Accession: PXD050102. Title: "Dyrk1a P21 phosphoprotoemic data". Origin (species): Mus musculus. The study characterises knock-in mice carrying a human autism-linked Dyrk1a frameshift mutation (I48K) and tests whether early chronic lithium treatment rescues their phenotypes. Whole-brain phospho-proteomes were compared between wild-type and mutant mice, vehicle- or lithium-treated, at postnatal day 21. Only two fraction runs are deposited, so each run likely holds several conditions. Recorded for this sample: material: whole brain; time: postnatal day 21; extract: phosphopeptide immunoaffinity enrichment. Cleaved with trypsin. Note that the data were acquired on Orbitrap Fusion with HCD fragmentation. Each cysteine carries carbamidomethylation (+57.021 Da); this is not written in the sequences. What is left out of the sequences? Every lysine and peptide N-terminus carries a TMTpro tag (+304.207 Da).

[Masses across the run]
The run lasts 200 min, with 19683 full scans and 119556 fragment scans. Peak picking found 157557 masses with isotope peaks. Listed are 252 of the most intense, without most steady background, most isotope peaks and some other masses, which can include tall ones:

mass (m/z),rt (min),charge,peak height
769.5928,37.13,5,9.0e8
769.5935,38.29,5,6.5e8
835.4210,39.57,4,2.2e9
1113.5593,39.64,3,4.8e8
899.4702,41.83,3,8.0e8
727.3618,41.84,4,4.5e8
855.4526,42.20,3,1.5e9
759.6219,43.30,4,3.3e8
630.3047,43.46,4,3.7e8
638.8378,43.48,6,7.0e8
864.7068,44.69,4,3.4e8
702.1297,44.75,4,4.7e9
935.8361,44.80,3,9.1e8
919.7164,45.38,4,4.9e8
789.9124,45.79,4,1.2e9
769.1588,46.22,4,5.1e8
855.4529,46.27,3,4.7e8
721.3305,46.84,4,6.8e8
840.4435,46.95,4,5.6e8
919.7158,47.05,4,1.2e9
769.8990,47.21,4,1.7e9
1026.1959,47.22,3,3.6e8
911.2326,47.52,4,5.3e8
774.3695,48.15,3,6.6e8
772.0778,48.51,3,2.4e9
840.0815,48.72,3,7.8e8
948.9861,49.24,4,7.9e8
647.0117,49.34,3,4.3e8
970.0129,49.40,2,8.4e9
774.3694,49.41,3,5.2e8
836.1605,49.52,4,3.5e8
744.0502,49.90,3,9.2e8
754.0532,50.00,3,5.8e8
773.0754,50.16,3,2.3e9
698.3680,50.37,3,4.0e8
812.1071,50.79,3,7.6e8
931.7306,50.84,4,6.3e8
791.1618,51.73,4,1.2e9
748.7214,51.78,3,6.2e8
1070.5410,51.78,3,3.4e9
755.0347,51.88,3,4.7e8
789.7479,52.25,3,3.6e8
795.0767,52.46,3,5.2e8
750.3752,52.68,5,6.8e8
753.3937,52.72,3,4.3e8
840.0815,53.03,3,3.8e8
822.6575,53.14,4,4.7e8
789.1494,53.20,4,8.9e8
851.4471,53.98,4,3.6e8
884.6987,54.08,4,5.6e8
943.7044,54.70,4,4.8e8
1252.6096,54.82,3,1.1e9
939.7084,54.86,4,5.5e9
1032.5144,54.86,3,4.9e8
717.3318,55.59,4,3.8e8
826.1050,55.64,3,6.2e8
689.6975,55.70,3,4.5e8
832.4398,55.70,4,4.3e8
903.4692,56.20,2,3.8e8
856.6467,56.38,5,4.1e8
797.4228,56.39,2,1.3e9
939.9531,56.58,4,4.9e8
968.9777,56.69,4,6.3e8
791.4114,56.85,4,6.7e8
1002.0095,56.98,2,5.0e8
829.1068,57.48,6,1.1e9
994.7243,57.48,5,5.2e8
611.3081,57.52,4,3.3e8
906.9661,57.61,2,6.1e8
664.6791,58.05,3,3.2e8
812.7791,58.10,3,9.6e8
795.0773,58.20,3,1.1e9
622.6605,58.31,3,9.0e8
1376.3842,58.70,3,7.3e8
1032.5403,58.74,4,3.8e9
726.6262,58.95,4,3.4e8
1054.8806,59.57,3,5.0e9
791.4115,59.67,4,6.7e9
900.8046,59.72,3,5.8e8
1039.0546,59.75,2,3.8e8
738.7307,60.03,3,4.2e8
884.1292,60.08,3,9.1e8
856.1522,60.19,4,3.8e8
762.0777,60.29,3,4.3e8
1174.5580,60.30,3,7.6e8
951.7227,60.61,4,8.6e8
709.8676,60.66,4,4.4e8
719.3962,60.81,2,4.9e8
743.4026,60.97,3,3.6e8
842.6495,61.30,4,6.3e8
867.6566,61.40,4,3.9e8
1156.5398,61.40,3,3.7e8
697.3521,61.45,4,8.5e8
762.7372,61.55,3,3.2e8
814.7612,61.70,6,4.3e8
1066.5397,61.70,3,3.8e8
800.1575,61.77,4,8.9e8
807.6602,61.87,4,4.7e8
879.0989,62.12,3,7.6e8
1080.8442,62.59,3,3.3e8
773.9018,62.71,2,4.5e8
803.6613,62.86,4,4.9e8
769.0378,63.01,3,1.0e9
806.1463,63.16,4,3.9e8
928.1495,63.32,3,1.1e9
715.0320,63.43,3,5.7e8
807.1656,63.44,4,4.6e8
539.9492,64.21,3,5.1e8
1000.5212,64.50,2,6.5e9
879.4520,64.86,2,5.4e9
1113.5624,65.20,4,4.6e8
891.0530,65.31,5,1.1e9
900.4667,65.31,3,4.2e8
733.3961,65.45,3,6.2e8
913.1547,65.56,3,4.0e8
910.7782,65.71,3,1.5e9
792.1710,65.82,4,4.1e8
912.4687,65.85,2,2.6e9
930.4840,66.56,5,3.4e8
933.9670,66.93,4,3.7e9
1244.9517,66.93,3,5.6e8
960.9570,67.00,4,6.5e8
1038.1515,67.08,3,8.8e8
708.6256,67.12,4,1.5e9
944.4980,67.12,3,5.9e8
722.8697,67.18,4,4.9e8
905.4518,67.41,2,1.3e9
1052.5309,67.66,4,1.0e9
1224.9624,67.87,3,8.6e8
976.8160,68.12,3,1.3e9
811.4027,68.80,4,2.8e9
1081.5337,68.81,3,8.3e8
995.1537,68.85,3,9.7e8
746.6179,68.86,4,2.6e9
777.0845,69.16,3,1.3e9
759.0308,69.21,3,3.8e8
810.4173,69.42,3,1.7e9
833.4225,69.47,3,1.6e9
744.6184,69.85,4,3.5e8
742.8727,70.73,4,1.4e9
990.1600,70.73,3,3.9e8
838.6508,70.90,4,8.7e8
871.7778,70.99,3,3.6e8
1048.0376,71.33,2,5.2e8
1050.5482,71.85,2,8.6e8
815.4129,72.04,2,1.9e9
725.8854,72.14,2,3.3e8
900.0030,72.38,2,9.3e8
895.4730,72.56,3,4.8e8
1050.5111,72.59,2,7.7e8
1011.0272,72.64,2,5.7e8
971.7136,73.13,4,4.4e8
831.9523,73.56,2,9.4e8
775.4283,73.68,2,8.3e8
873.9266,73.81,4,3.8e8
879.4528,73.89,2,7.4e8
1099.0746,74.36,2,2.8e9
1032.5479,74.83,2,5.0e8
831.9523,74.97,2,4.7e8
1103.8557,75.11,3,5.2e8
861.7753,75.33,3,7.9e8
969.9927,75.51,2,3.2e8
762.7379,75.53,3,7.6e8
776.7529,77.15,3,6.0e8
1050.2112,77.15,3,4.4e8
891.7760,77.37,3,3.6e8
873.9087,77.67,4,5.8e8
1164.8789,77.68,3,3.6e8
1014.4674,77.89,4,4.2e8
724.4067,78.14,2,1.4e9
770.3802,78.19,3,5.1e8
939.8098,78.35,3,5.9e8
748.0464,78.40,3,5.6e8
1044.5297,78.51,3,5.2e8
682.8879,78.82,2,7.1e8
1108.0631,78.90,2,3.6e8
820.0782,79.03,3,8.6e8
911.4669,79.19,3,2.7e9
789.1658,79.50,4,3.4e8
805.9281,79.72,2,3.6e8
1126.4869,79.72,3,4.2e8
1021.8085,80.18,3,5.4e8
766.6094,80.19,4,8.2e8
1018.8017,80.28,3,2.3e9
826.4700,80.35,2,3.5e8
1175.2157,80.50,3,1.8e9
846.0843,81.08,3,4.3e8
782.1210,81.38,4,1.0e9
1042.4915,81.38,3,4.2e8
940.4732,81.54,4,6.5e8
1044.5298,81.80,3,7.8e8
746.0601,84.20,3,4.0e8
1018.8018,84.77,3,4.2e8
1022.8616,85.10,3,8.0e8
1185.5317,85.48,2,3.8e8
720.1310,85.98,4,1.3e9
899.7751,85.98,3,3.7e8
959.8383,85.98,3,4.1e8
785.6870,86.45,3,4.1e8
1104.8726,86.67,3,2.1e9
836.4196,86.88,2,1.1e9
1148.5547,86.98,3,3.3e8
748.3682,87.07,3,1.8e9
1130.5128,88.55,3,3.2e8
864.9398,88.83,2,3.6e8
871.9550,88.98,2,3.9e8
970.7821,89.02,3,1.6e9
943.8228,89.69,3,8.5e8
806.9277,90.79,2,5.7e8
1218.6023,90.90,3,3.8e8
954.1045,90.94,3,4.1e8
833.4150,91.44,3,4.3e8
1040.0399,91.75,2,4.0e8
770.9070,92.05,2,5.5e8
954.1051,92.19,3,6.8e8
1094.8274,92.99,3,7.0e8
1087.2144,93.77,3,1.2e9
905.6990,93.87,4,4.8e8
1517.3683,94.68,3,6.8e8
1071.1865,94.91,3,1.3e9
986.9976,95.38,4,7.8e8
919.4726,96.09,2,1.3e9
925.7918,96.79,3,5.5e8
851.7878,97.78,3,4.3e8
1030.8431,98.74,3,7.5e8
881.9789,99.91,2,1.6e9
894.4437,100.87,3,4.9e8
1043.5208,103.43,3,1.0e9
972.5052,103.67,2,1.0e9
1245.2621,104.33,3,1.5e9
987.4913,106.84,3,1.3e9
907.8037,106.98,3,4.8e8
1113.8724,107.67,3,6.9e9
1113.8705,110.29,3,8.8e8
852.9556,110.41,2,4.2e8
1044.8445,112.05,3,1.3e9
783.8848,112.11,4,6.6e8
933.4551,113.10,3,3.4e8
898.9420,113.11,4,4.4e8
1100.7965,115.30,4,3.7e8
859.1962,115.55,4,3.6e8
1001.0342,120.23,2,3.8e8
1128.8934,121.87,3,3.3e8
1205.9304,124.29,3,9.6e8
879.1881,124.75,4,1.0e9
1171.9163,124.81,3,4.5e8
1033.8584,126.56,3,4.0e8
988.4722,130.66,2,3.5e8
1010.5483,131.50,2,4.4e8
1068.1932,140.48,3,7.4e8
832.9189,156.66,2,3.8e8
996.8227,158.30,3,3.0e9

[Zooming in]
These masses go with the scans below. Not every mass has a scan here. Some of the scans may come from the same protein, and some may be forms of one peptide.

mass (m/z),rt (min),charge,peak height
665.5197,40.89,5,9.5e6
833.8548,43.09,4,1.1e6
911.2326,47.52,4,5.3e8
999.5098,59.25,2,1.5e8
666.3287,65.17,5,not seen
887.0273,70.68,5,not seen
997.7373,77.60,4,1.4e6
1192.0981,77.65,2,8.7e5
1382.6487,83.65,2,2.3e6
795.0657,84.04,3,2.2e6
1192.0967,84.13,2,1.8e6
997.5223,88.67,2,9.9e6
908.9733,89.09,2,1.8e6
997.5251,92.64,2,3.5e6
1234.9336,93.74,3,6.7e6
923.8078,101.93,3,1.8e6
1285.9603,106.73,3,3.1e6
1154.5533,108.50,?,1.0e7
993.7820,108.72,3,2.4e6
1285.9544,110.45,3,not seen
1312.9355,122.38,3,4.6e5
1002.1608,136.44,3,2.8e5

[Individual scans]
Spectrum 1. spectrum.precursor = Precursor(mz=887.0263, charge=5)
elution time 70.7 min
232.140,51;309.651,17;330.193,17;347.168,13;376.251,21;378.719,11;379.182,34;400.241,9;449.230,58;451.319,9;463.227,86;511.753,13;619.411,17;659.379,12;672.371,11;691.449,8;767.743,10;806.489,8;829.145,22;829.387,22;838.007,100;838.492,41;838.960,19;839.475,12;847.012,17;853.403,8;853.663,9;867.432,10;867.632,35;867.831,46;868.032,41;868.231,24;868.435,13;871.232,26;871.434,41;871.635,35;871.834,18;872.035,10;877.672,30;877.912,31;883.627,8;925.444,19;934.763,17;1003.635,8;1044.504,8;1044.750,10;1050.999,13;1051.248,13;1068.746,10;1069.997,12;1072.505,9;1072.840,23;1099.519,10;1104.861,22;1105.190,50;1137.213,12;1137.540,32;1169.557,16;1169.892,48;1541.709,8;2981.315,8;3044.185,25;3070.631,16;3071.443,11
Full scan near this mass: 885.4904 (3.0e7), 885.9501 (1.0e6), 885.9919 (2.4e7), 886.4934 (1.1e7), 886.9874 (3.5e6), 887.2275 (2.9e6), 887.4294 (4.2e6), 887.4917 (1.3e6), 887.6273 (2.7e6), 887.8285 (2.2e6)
Proposed sequence: ERS(ph)PAPPPPAVFPAARPEPGEGLSSPAGGSYETGDRDDGR [uncertain, 60%]
Assigned peaks: 232.140 y2 | 309.651 y5^2 | 330.193 b3-98^2 | 347.168 y3 | 378.719 b4-98^2 | 379.182 b3^2 | 463.227 b5^2 | 511.753 b6^2 | 659.379 b3-98 | 867.432 precursor-98^5 | 867.632 precursor-98^5 isotope | 867.831 precursor-98^5 2nd isotope | 868.032 precursor-98^5 3rd isotope | 883.627 precursor-17^5 | 925.444 b5 | 1072.505 y32^3 | 1072.840 y32^3 isotope | 1104.861 y33^3 | 1105.190 y33^3 isotope | 1137.213 y34^3 | 1137.540 y34^3 isotope | 1169.557 y35^3 | 1169.892 y35^3 isotope

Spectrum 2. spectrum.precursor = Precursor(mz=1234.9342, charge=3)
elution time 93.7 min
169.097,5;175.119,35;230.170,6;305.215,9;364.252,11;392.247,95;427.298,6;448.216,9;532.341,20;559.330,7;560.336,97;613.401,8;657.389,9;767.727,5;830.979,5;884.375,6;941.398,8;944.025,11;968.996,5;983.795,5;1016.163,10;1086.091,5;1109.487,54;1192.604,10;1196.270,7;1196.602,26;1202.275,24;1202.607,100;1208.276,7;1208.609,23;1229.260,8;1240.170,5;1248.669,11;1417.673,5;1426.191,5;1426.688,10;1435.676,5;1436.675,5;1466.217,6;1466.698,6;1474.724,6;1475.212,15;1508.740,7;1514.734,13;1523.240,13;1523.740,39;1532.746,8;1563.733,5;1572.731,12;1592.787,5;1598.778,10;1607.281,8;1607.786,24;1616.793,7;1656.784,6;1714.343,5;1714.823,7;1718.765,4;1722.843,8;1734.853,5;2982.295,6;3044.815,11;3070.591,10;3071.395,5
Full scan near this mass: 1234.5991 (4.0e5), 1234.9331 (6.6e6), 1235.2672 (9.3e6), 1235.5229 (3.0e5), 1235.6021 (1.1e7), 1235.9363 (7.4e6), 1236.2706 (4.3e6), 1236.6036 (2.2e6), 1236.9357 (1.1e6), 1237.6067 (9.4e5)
Proposed sequence: SPAPPPPAVFPAARPEPGEGLSS(ph)PAGGSYETGDR [probable, 85%]; else SPAPPPPAVFPAARPEPGEGLS(ph)SPAGGSYETGDR [outside chance, 5%]
Assigned peaks for the first candidate: 169.097 int. PA | 175.119 y1 | 305.215 tag ion | 364.252 a1 | 392.247 b1 | 448.216 y4 | 532.341 a3 | 560.336 b3 | 657.389 b4 | 830.979 b14^2 | 884.375 y8 | 941.398 y9 | 944.025 b16^2 | 1109.487 y11 | 1202.275 precursor-98^3 | 1202.607 precursor-98^3 isotope | 1229.260 precursor-17^3 | 1248.669 b23-98^2 | 1426.191 y29-98^2 | 1426.688 y29-98^2 isotope | 1474.724 y30-98^2 | 1523.240 y31-98^2 | 1523.740 y31-98^2 isotope | 1607.281 y33-98^2 | 1607.786 y33-98^2 isotope | 1718.765 y18-98

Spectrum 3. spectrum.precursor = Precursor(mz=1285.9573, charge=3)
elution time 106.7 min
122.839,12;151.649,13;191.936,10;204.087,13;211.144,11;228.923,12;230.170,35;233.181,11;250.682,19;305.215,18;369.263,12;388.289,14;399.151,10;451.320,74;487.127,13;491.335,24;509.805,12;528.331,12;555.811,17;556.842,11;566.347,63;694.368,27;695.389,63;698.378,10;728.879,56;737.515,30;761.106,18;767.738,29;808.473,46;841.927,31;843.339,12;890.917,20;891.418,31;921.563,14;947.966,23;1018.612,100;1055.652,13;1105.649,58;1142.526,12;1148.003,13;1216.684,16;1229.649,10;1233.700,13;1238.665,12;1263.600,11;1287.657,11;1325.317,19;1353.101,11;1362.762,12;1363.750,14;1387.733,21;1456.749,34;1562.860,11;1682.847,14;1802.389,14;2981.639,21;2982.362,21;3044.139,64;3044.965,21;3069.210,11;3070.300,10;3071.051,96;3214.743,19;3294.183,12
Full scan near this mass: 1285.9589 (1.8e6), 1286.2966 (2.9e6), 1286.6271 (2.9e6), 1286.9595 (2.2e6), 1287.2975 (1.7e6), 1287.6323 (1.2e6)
Proposed sequence: KGFNGCDS(ph)PEPDGEDSLEQSPLLEDK [secure, 99%]
Assigned peaks: 211.144 int. PL | 305.215 tag ion | 369.263 b1^2 | 399.151 int. EPDG | 451.320 y1 | 509.805 y6^2 | 528.331 b4^2 | 556.842 b5^2 | 566.347 y2 | 694.368 b7^2 | 695.389 y3 | 728.879 b8-98^2 | 737.515 b1 | 808.473 y4 | 841.927 b10-98^2 | 890.917 b10^2 | 891.418 b10^2 isotope | 921.563 y5 | 947.966 b12-98^2 | 1018.612 y6 | 1055.652 b4 | 1105.649 y7 | 1216.684 y8-17 | 1233.700 y8 | 1362.762 y9 | 1387.733 b7 | 1456.749 b8-98 | 1562.860 y11 | 1682.847 b10-98

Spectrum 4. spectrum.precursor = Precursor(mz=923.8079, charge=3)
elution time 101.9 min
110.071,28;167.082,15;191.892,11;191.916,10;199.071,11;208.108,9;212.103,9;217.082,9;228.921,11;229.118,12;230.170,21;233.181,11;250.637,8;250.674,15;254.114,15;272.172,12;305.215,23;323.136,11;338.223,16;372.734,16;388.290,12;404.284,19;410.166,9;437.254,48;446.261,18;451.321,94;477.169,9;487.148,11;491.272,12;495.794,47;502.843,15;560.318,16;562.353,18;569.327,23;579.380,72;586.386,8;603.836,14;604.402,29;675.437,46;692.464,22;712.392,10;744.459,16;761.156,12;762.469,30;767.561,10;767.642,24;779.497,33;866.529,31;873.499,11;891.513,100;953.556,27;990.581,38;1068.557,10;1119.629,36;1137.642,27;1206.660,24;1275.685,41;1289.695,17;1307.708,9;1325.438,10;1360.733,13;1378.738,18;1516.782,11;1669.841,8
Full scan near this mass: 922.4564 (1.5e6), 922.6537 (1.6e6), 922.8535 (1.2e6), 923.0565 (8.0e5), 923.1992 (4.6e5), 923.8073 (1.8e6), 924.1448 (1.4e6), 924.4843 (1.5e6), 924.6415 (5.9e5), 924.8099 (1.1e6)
Proposed sequence: VSIASEVESTASS(ph)PSSSSLQK [probable, 90%]; else VSIASEVESTAS(ph)SPSSSSLQK [outside chance, 10%]
Assigned peaks for the first candidate: 199.071 int. SE-18 | 217.082 int. SE | 229.118 int. EV | 305.215 tag ion | 338.223 y3-17^2 | 404.284 b1 | 451.321 y1 | 560.318 y8-18^2 | 562.353 y2-17 | 569.327 y8^2 | 579.380 y2 | 586.386 b3-18 | 603.836 y9-98^2 | 604.402 b3 | 675.437 b4 | 692.464 y3 | 744.459 b5-18 | 762.469 b5 | 779.497 y4 | 866.529 y5 | 873.499 b6-18 | 891.513 b6 | 953.556 y6 | 990.581 b7 | 1119.629 b8 | 1137.642 y8 | 1206.660 b9 | 1289.695 b10-18 | 1307.708 b10 | 1360.733 b11-18 | 1378.738 b11

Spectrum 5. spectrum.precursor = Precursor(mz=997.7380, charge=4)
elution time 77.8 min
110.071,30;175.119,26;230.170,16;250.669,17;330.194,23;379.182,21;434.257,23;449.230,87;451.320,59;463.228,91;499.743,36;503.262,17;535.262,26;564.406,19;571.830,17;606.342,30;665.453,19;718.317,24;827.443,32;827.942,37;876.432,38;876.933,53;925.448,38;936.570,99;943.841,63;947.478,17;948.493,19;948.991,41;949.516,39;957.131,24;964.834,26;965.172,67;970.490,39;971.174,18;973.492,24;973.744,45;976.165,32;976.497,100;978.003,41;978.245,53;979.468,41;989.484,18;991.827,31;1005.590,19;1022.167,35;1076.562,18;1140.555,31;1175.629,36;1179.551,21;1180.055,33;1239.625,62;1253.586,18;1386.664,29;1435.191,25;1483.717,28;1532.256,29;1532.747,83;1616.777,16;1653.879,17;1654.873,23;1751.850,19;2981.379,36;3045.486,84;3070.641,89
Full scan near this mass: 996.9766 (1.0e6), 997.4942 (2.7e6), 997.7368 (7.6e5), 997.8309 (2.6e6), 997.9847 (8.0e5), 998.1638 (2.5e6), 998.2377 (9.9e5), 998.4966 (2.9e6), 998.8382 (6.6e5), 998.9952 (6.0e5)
Proposed sequence: ERS(ph)PAPPPPAVFPAARPEPGEGLSSPAGGSYETGDR [uncertain, 60%]
Assigned peaks: 175.119 y1 | 330.194 b3-98^2 | 379.182 b3^2 | 434.257 b1 | 463.228 b5^2 | 925.448 b5 | 957.131 y29^3 | 989.484 y30^3 | 1179.551 y24^2 | 1180.055 y24^2 isotope | 1386.664 y28^2 | 1435.191 y29^2 | 1483.717 y30^2 | 1532.256 y31^2 | 1532.747 y31^2 isotope | 3045.486 y31-18

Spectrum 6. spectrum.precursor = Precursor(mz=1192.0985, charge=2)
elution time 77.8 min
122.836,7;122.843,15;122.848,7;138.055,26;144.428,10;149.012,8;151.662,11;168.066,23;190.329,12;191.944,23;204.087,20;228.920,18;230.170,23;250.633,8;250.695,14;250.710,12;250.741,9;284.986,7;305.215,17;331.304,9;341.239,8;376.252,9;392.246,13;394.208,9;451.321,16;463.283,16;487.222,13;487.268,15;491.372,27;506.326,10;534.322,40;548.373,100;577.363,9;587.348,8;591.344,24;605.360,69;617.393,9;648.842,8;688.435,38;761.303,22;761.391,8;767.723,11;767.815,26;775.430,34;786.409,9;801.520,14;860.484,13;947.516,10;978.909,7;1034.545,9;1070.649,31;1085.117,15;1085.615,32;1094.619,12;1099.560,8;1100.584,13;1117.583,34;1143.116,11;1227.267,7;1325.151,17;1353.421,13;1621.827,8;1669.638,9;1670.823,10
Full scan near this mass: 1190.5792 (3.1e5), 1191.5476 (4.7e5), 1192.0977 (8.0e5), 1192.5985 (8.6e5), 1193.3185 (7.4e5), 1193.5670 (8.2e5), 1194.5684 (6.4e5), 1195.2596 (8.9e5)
Proposed sequence: SAAAPSASST(ph)PTAIAS(ph)PK [probable, 95%]
Assigned peaks: 305.215 tag ion | 392.246 b1 | 451.321 y1 | 463.283 b2 | 506.326 a3 | 534.322 b3 | 548.373 y2 | 577.363 a4 | 587.348 b4-18 | 605.360 b4 | 617.393 y3-98 | 688.435 y4-98 | 786.409 y4 | 801.520 y5-98 | 860.484 b7 | 947.516 b8 | 1034.545 b9 | 1070.649 y8-98 | 1117.583 b10-98 | 1143.116 precursor-98^2

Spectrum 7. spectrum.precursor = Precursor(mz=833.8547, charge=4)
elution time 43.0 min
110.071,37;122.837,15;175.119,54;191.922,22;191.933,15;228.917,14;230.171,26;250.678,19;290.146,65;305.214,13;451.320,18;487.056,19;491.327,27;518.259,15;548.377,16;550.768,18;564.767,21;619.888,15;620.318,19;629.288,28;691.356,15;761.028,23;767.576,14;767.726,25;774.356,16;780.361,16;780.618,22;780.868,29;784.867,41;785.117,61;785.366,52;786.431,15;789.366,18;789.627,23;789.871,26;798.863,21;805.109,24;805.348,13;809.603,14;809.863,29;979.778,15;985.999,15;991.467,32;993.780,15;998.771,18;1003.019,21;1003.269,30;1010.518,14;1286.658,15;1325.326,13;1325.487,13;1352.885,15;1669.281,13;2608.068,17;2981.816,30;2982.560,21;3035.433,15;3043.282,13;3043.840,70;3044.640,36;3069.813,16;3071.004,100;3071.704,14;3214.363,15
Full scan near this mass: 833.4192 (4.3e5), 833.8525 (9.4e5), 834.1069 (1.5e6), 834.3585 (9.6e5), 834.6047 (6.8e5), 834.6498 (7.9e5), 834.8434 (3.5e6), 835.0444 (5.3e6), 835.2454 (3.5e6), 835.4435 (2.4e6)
Proposed sequence: EGEAAGGDHETESTS(ph)DKET(ph)DIDDR [outside chance, 30%]; else EGEAAGGDHETES(ph)TS(ph)DKETDIDDR [outside chance, 15%]; else EGEAAGGDHETES(ph)TSDKET(ph)DIDDR [outside chance, 10%]; else EGEAAGGDHETEST(ph)S(ph)DKETDIDDR [outside chance, 10%]
Assigned peaks for the first candidate: 110.071 imm(H) | 175.119 y1 | 290.146 y2 | 305.214 tag ion | 518.259 y4 | 564.767 b9^2 | 620.318 b3 | 629.288 b10^2 | 691.356 b4 | 991.467 b8 | 3043.282 b22

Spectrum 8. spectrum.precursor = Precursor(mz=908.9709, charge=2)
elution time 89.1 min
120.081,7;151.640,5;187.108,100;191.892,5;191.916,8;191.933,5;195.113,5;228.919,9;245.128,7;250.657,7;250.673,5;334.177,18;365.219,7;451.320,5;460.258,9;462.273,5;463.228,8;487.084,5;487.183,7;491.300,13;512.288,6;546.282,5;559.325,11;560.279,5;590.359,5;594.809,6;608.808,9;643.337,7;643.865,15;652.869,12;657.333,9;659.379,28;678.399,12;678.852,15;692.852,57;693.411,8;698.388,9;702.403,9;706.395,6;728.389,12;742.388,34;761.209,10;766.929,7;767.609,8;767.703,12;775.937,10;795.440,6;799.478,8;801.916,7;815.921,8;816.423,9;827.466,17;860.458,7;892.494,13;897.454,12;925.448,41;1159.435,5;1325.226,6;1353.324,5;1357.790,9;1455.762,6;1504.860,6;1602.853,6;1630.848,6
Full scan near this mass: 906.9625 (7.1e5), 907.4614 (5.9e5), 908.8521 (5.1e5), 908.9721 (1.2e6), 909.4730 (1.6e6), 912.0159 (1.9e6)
Proposed sequence: ERS(ph)PAPPPPAVFPA [secure, 99%]
Assigned peaks: 120.081 imm(F) | 187.108 y2 | 195.113 int. PP | 245.128 int. FP | 334.177 y3 | 365.219 int. PPAV | 460.258 int. PAPPP | 462.273 int. PPPAV | 512.288 int. PPAVF | 559.325 int. PPPPAV | 560.279 b7^2 | 590.359 b2 | 608.808 b8^2 | 643.865 b10-98^2 | 657.333 b9^2 | 659.379 b3-98 | 692.852 b10^2 | 698.388 y7 | 742.388 b11^2 | 766.929 b12-98^2 | 795.440 y8 | 815.921 b12^2 | 816.423 b12^2 isotope | 827.466 b5-98 | 892.494 y9 | 897.454 a5 | 925.448 b5

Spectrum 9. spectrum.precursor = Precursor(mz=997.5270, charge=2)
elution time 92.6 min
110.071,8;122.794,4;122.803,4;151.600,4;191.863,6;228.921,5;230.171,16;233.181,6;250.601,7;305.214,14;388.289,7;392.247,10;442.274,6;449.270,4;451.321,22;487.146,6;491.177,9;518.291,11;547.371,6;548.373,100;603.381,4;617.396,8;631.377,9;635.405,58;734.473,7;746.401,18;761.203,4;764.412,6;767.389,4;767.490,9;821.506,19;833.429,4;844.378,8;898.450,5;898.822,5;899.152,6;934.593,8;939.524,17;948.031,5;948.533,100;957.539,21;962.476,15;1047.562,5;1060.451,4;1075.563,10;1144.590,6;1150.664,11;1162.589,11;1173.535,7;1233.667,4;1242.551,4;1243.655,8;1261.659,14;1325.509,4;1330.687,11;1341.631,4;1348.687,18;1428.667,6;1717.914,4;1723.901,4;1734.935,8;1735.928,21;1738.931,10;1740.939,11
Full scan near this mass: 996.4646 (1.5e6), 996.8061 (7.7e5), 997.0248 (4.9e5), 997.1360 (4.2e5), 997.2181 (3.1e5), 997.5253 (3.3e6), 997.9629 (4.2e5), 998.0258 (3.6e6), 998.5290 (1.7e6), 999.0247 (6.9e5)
Proposed sequence: SGS(ph)LDSELSVSPK [secure, 99%]
Assigned peaks: 305.214 tag ion | 392.247 b1 | 449.270 b2 | 451.321 y1 | 518.291 b3-98 | 548.373 y2 | 617.396 y3-18 | 631.377 b4-98 | 635.405 y3 | 734.473 y4 | 746.401 b5-98 | 821.506 y5 | 833.429 b6-98 | 844.378 b5 | 934.593 y6 | 948.533 precursor-98^2 | 962.476 b7-98 | 1060.451 b7 | 1075.563 b8-98 | 1150.664 y8 | 1162.589 b9-98 | 1173.535 b8 | 1242.551 b9-18 | 1261.659 b10-98 | 1341.631 b10-18 | 1348.687 b11-98 | 1428.667 b11-18

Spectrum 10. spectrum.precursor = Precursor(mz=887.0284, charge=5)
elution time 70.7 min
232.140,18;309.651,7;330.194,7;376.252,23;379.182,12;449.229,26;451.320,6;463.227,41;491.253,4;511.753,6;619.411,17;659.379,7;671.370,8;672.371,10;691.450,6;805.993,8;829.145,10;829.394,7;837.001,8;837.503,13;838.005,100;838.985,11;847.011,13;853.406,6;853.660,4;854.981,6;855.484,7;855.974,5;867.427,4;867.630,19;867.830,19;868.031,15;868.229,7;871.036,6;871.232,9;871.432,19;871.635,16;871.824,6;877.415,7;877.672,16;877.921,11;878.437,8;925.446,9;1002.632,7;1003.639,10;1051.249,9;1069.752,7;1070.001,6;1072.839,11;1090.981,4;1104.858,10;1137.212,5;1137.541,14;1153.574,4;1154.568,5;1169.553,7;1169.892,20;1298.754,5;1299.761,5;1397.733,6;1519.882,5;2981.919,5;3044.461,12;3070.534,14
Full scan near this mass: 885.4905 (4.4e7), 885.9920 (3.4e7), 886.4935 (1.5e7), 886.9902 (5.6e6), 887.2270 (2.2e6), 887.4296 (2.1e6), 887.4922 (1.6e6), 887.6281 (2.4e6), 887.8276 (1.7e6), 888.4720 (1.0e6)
Proposed sequence: ERS(ph)PAPPPPAVFPAARPEPGEGLSSPAGGSYETGDRDDGR [uncertain, 60%]
Assigned peaks: 232.140 y2 | 309.651 y5^2 | 330.194 b3-98^2 | 379.182 b3^2 | 463.227 b5^2 | 511.753 b6^2 | 659.379 b3-98 | 867.427 precursor-98^5 | 867.630 precursor-98^5 isotope | 867.830 precursor-98^5 2nd isotope | 868.031 precursor-98^5 3rd isotope | 925.446 b5 | 1104.858 y33^3 | 1137.212 y34^3 | 1137.541 y34^3 isotope | 1169.553 y35^3 | 1169.892 y35^3 isotope

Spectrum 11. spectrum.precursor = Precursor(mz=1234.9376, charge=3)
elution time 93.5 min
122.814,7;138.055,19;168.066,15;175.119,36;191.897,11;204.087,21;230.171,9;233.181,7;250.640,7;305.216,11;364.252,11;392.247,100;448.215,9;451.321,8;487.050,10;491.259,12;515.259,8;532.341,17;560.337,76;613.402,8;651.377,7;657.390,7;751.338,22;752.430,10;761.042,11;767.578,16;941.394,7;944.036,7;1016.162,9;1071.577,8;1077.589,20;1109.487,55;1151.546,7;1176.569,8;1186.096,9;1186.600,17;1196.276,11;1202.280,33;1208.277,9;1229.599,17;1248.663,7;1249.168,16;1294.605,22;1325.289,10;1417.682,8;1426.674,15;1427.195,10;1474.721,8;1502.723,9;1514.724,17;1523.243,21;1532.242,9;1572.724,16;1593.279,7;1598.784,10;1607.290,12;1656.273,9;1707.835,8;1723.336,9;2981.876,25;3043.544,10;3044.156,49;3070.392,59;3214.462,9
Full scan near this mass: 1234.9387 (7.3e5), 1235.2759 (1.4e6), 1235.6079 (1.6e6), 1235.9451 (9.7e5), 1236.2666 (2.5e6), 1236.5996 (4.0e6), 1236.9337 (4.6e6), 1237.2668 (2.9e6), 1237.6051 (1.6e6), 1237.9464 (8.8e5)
Same precursor as scan 2 and at about the same time. Recurring here: that scan's b1, b3, b4, b16^2, y1, y4, y9 and y11.
Proposed sequence: SPAPPPPAVFPAARPEPGEGLSS(ph)PAGGSYETGDR [probable, 85%]; else SPAPPPPAVFPAARPEPGEGLS(ph)SPAGGSYETGDR [outside chance, 5%]
Assigned peaks for the first candidate: 175.119 y1 | 305.216 tag ion | 364.252 a1 | 392.247 b1 | 448.215 y4 | 532.341 a3 | 560.337 b3 | 657.390 b4 | 941.394 y9 | 944.036 b16^2 | 1109.487 y11 | 1202.280 precursor-98^3 | 1248.663 b23-98^2 | 1249.168 b23-98^2 isotope | 1474.721 y30-98^2 | 1523.243 y31-98^2 | 1607.290 y33-98^2 | 1656.273 y33^2 | 3214.462 y32

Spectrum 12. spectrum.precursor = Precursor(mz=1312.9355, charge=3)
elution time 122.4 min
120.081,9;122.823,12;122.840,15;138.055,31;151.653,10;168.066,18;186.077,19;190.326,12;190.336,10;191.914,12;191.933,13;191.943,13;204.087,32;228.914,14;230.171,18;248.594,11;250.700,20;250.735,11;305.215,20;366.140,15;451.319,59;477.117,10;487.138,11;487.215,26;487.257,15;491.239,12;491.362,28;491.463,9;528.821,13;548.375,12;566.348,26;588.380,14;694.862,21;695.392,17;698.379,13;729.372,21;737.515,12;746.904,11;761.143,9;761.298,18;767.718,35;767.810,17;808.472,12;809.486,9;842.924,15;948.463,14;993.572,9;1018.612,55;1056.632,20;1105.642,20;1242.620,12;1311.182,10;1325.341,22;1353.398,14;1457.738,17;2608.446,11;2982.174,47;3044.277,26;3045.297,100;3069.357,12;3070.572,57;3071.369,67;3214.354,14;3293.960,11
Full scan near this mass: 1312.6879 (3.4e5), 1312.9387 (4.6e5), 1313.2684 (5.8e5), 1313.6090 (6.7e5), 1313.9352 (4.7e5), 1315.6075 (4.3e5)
Against scan 3, the neutral mass is about 80.93 Da heavier. Recurring here: scan 3's b1, y1, y2, y3, y4, y6 and y7.
Proposed sequence: KGFN(deam)GCDS(ph)PEPDGEDS(ph)LEQSPLLEDK [probable, 90%]
Assigned peaks: 120.081 imm(F) | 305.215 tag ion | 451.319 y1 | 528.821 b4^2 | 566.348 y2 | 694.862 b7^2 | 695.392 y3 | 729.372 b8-98^2 | 737.515 b1 | 808.472 y4 | 948.463 b12-98^2 | 1018.612 y6 | 1056.632 b4 | 1105.642 y7 | 1457.738 b8-98 | 3045.297 y24-98

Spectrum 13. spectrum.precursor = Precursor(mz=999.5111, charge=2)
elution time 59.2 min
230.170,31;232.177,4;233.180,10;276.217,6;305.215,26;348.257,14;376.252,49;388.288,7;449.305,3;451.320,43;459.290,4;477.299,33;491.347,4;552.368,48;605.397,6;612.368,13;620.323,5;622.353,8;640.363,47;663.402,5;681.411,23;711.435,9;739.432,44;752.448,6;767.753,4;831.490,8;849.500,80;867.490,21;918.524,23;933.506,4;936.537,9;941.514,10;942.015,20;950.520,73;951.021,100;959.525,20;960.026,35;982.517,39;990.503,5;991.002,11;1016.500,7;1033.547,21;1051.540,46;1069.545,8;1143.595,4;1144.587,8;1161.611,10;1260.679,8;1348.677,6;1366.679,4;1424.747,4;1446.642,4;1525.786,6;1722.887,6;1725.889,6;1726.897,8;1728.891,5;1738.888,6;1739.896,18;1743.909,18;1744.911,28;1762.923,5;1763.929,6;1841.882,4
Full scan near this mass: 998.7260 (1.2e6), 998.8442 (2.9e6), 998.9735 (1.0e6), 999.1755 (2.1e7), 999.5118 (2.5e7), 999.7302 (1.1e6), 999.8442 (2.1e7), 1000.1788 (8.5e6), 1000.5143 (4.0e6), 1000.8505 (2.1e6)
Proposed sequence: ATYVQDS(ph)PAETK [secure, 99%]
Assigned peaks: 305.215 tag ion | 348.257 a1 | 376.252 b1 | 449.305 a2 | 451.320 y1 | 459.290 b2-18 | 477.299 b2 | 552.368 y2 | 612.368 a3 | 622.353 b3-18 | 640.363 b3 | 663.402 y3-18 | 681.411 y3 | 711.435 a4 | 739.432 b4 | 752.448 y4 | 831.490 y5-18 | 849.500 y5 | 867.490 b5 | 918.524 y6-98 | 950.520 precursor-98^2 | 951.021 precursor-98^2 isotope | 982.517 b6 | 990.503 precursor-18^2 | 991.002 precursor-17^2 | 1016.500 y6 | 1033.547 y7-98 | 1051.540 b7-98 | 1161.611 y8-98 | 1260.679 y9-98 | 1348.677 b10-98 | 1446.642 b10

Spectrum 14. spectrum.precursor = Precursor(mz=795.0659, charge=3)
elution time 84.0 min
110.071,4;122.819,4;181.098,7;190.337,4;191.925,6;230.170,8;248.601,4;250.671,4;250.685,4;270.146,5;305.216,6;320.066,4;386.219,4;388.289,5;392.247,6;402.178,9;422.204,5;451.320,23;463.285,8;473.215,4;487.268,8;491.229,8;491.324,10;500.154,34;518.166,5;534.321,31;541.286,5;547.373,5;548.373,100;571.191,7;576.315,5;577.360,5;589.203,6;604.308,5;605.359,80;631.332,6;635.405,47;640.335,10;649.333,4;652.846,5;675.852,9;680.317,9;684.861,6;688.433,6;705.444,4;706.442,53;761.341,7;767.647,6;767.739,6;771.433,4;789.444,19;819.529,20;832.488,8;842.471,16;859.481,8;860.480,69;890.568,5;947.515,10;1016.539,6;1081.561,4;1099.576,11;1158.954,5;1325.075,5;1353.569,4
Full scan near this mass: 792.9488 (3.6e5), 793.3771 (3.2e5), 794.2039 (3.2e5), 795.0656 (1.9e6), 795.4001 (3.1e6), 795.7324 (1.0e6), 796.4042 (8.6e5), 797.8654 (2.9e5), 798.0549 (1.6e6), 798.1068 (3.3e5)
Same neutral mass as scan 6, at another charge, but 6 min later. A modification may sit on another residue here, which would move the fragments between the two sites. Shared peaks include scan 6's b1, b2, b3, b4, b7, b8, y1 and y2.
Proposed sequence: SAAAPSASS(ph)T(ph)PTAIASPK [favoured, 70%]; else SAAAPSASST(ph)PT(ph)AIASPK [outside chance, 15%]; else SAAAPSASS(ph)TPT(ph)AIASPK [outside chance, 10%]
Assigned peaks for the first candidate: 270.146 int. PTA | 305.216 tag ion | 392.247 b1 | 451.320 y1 | 463.285 b2 | 534.321 b3 | 548.373 y2 | 577.360 a4 | 605.359 b4 | 635.405 y3 | 688.433 y4-18 | 706.442 y4 | 771.433 b6-18 | 789.444 b6 | 819.529 y5 | 832.488 a7 | 842.471 b7-18 | 860.480 b7 | 890.568 y6 | 947.515 b8 | 1016.539 b9-98

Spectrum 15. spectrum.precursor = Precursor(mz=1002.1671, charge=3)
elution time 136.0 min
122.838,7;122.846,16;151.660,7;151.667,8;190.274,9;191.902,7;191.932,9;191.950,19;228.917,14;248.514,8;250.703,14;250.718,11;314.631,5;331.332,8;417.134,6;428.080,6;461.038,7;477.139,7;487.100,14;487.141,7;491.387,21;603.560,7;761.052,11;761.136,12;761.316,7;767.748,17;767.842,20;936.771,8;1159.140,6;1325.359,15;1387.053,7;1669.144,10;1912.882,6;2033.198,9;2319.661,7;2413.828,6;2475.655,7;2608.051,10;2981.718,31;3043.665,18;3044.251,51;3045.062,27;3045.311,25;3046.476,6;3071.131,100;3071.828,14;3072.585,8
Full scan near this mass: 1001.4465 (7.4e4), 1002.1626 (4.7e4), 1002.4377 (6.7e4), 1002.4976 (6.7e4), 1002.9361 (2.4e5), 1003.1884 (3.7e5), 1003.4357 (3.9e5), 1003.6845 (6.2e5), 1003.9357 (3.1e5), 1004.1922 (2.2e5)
Proposed sequence: no reliable match

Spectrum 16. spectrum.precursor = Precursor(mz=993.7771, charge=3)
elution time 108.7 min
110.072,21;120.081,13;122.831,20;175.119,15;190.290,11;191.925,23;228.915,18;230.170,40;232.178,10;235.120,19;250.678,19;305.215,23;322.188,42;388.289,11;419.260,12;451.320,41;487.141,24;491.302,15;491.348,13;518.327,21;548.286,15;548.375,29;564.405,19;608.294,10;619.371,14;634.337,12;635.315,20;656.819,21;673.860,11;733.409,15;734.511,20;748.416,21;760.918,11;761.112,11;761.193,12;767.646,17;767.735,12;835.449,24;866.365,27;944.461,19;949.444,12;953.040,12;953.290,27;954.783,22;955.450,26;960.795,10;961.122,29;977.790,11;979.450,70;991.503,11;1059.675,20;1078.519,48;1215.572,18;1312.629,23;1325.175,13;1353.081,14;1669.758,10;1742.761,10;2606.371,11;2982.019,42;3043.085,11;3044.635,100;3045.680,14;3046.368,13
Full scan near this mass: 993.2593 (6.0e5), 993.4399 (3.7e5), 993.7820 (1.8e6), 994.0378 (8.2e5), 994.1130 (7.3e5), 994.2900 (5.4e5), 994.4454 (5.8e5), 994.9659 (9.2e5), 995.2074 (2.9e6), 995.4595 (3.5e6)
Proposed sequence: unidentified

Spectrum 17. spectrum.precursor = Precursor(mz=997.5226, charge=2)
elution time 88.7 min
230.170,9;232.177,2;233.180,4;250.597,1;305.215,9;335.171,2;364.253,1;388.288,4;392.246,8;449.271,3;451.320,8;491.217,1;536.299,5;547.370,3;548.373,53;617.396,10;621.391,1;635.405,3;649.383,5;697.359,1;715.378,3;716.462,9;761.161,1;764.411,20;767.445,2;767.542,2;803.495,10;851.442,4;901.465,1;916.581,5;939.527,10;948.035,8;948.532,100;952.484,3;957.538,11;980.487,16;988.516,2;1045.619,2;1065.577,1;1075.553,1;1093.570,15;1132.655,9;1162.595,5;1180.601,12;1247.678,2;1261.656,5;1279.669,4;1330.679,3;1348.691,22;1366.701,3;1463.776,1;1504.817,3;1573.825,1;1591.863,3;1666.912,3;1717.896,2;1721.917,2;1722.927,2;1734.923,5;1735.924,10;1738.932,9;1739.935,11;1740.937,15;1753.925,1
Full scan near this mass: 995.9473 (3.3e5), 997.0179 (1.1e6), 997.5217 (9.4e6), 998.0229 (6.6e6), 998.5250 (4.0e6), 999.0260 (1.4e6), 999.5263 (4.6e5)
The same precursor as scan 9, but 4 min earlier. A modification may sit on another residue here, which would move the fragments between the two sites. The peaks in common include that scan's b1, b2, y1 and y2.
Proposed sequence: SGSLDSELSVS(ph)PK [secure, 99%]
Assigned peaks: 305.215 tag ion | 364.253 a1 | 392.246 b1 | 449.271 b2 | 451.320 y1 | 536.299 b3 | 548.373 y2 | 617.396 y3-98 | 621.391 a4 | 649.383 b4 | 697.359 y3-18 | 715.378 y3 | 716.462 y4-98 | 764.411 b5 | 803.495 y5-98 | 851.442 b6 | 901.465 y5 | 916.581 y6-98 | 948.532 precursor-98^2 | 980.487 b7 | 988.516 precursor-18^2 | 1045.619 y7-98 | 1065.577 a8 | 1075.553 b8-18 | 1093.570 b8 | 1132.655 y8-98 | 1162.595 b9-18 | 1180.601 b9 | 1247.678 y9-98 | 1261.656 b10-18 | 1279.669 b10 | 1348.691 b11-98 | 1504.817 y12-98

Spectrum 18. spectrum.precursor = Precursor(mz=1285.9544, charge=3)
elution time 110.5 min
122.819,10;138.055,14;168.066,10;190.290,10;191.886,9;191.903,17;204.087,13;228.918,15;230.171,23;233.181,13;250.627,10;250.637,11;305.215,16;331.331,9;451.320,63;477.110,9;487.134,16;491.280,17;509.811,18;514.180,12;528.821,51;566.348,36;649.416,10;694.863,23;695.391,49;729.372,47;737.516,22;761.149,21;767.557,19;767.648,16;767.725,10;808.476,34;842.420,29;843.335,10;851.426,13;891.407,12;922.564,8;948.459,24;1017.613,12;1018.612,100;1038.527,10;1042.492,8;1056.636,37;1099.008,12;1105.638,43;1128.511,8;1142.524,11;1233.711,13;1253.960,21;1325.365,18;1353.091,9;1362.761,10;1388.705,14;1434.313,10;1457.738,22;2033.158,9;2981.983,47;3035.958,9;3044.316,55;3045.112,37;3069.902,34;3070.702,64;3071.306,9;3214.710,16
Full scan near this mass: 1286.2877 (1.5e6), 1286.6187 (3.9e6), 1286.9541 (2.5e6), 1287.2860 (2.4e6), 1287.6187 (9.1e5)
The same precursor as scan 3, but 4 min later. Shared peaks include scan 3's y2, y3, y4, y6, y6^2, y7, y8 and y9.
Proposed sequence: KGFNGCDS(ph)PEPDGEDSLEQSPLLEDK [probable, 85%]
Assigned peaks: 305.215 tag ion | 451.320 y1 | 509.811 y6^2 | 514.180 int. PDGED | 566.348 y2 | 695.391 y3 | 737.516 b1 | 808.476 y4 | 1018.612 y6 | 1038.527 y16^2 | 1105.638 y7 | 1233.711 y8 | 1362.761 y9 | 3044.316 y24-18

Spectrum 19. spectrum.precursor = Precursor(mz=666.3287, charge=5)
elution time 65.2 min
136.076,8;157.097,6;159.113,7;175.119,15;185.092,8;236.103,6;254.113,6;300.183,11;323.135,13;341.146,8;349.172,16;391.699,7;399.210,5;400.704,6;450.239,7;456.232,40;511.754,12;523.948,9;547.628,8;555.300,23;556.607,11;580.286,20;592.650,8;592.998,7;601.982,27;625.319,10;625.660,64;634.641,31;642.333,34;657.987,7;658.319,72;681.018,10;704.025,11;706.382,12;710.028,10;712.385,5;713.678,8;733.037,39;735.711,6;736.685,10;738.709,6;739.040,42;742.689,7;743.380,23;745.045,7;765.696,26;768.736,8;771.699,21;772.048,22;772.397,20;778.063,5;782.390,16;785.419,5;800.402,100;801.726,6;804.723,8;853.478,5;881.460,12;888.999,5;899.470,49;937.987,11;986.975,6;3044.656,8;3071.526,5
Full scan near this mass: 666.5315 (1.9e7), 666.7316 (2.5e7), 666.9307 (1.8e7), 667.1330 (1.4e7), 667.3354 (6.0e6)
Proposed sequence: TCMIAMISPGISSCEYTLNTLRYADR [outside chance, 35%]
Assigned peaks: 136.076 imm(Y) | 175.119 y1 | 254.113 y4-17^2 | 881.460 b5

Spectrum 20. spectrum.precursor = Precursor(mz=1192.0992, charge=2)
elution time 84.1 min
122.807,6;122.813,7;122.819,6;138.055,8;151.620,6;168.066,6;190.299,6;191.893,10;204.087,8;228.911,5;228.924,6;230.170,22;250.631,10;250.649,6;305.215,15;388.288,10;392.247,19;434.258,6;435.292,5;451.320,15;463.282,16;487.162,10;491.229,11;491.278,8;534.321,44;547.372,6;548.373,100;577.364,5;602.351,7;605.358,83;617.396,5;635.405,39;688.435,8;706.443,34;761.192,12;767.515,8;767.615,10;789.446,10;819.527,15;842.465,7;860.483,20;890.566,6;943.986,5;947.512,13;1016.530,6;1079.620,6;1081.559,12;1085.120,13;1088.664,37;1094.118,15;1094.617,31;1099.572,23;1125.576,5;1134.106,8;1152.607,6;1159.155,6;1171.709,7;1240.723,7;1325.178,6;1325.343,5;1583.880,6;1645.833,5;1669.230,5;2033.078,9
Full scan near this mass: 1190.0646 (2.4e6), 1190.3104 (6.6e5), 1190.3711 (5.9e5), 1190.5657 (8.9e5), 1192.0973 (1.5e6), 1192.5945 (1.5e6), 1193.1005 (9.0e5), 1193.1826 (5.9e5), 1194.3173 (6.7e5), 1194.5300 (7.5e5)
The same precursor as scan 6, but 6 min later. A modification may sit on another residue here, which would move the fragments between the two sites. The peaks in common include that scan's b1, b2, b3, b4, b7, b8, y1 and y2.
Proposed sequence: SAAAPSASS(ph)T(ph)PTAIASPK [secure, 98%]
Assigned peaks: 305.215 tag ion | 392.247 b1 | 435.292 a2 | 451.320 y1 | 463.282 b2 | 534.321 b3 | 548.373 y2 | 577.364 a4 | 605.358 b4 | 617.396 y3-18 | 635.405 y3 | 688.435 y4-18 | 706.443 y4 | 789.446 b6 | 819.527 y5 | 842.465 b7-18 | 860.483 b7 | 890.566 y6 | 947.512 b8 | 1016.530 b9-98 | 1088.664 y8 | 1171.709 y9-98

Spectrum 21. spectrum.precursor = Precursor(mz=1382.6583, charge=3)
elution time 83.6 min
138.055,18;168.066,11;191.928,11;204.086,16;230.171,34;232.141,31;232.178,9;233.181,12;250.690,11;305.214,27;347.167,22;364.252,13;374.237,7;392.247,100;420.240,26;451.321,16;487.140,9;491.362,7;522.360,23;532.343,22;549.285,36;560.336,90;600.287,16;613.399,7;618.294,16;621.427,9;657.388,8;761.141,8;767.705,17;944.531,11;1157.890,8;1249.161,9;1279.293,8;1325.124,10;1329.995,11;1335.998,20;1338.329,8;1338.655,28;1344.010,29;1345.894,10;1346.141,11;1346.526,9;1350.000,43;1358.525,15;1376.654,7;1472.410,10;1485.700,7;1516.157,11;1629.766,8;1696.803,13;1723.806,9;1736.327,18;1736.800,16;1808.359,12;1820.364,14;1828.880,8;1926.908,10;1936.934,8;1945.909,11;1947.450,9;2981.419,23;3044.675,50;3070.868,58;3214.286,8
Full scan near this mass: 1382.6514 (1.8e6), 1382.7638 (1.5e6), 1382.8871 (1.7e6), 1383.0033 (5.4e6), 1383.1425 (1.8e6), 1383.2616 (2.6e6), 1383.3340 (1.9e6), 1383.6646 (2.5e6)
Proposed sequence: SPAPPPPAVFPAARPEPGEGLSSPAGGSYET(ph)GDRDDGR [outside chance, 15%]; else SPAPPPPAVFPAARPEPGEGLSSPAGGS(ph)YETGDRDDGR [outside chance, 15%]; else SPAPPPPAVFPAARPEPGEGLSS(ph)PAGGSYETGDRDDGR [outside chance, 15%]; else SPAPPPPAVFPAARPEPGEGLS(ph)SPAGGSYETGDRDDGR [outside chance, 5%]
Assigned peaks for the first candidate: 232.141 y2 | 305.214 tag ion | 347.167 y3 | 364.252 a1 | 392.247 b1 | 532.343 a3 | 560.336 b3 | 600.287 y5-18 | 618.294 y5 | 657.388 b4 | 1249.161 b23-17^2 | 1350.000 precursor-98^3 | 1376.654 precursor-18^3 | 1828.880 y37-98^2

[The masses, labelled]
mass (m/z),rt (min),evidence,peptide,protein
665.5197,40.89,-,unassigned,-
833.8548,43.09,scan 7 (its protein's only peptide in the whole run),EGEAAGGDHETESTS(ph)DKET(ph)DIDDR (only a guess),"Cds1, if the peptide is right (rests on one peptide)"
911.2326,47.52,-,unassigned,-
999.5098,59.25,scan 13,ATYVQDS(ph)PAETK,Gabra3
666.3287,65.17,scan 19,TCMIAMISPGISSCEYTLNTLRYADR (only a guess),-
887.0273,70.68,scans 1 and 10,ERS(ph)PAPPPPAVFPAARPEPGEGLSSPAGGSYETGDRDDGR (uncertain),"Mef2d, if the peptide is right"
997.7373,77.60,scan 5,ERS(ph)PAPPPPAVFPAARPEPGEGLSSPAGGSYETGDR (uncertain),"Mef2d, if the peptide is right"
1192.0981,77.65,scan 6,SAAAPSASST(ph)PTAIAS(ph)PK,Gabra3
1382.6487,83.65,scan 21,SPAPPPPAVFPAARPEPGEGLSSPAGGSYET(ph)GDRDDGR (only a guess),"Mef2d, if the peptide is right"
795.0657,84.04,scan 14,SAAAPSASS(ph)T(ph)PTAIASPK (site uncertain),Gabra3
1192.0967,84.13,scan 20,SAAAPSASS(ph)T(ph)PTAIASPK,Gabra3
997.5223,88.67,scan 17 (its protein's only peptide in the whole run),SGSLDSELSVS(ph)PK,Akap13 (rests on one peptide)
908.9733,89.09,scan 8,ERS(ph)PAPPPPAVFPA,Mef2d
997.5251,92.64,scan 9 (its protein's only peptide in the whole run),SGS(ph)LDSELSVSPK,Akap13 (rests on one peptide)
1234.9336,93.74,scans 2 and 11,SPAPPPPAVFPAARPEPGEGLSS(ph)PAGGSYETGDR (site uncertain),Mef2d
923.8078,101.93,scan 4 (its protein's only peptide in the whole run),VSIASEVESTASS(ph)PSSSSLQK (site uncertain),Atp7a (rests on one peptide)
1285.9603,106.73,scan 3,KGFNGCDS(ph)PEPDGEDSLEQSPLLEDK,Mef2d
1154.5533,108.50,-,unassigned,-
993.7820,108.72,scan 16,unassigned,-
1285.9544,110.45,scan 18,KGFNGCDS(ph)PEPDGEDSLEQSPLLEDK,Mef2d
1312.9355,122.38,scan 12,KGFN(deam)GCDS(ph)PEPDGEDS(ph)LEQSPLLEDK,Mef2d
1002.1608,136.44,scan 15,unassigned,-

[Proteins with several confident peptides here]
- Scans 2, 3, 8, 11, 12 and 18: 3 peptides of Myocyte-specific enhancer factor 2D (Mef2d, Q63943). These scans cover residues 91-116 and 441-476 of its 514 residues. Scans 1, 5, 10 and 21 may belong here too.
- Scans 6, 13, 14 and 20: 2 peptides of Gamma-aminobutyric acid receptor subunit alpha-3 (Gabra3, P26049). These scans cover residues 418-447 of its 492 residues.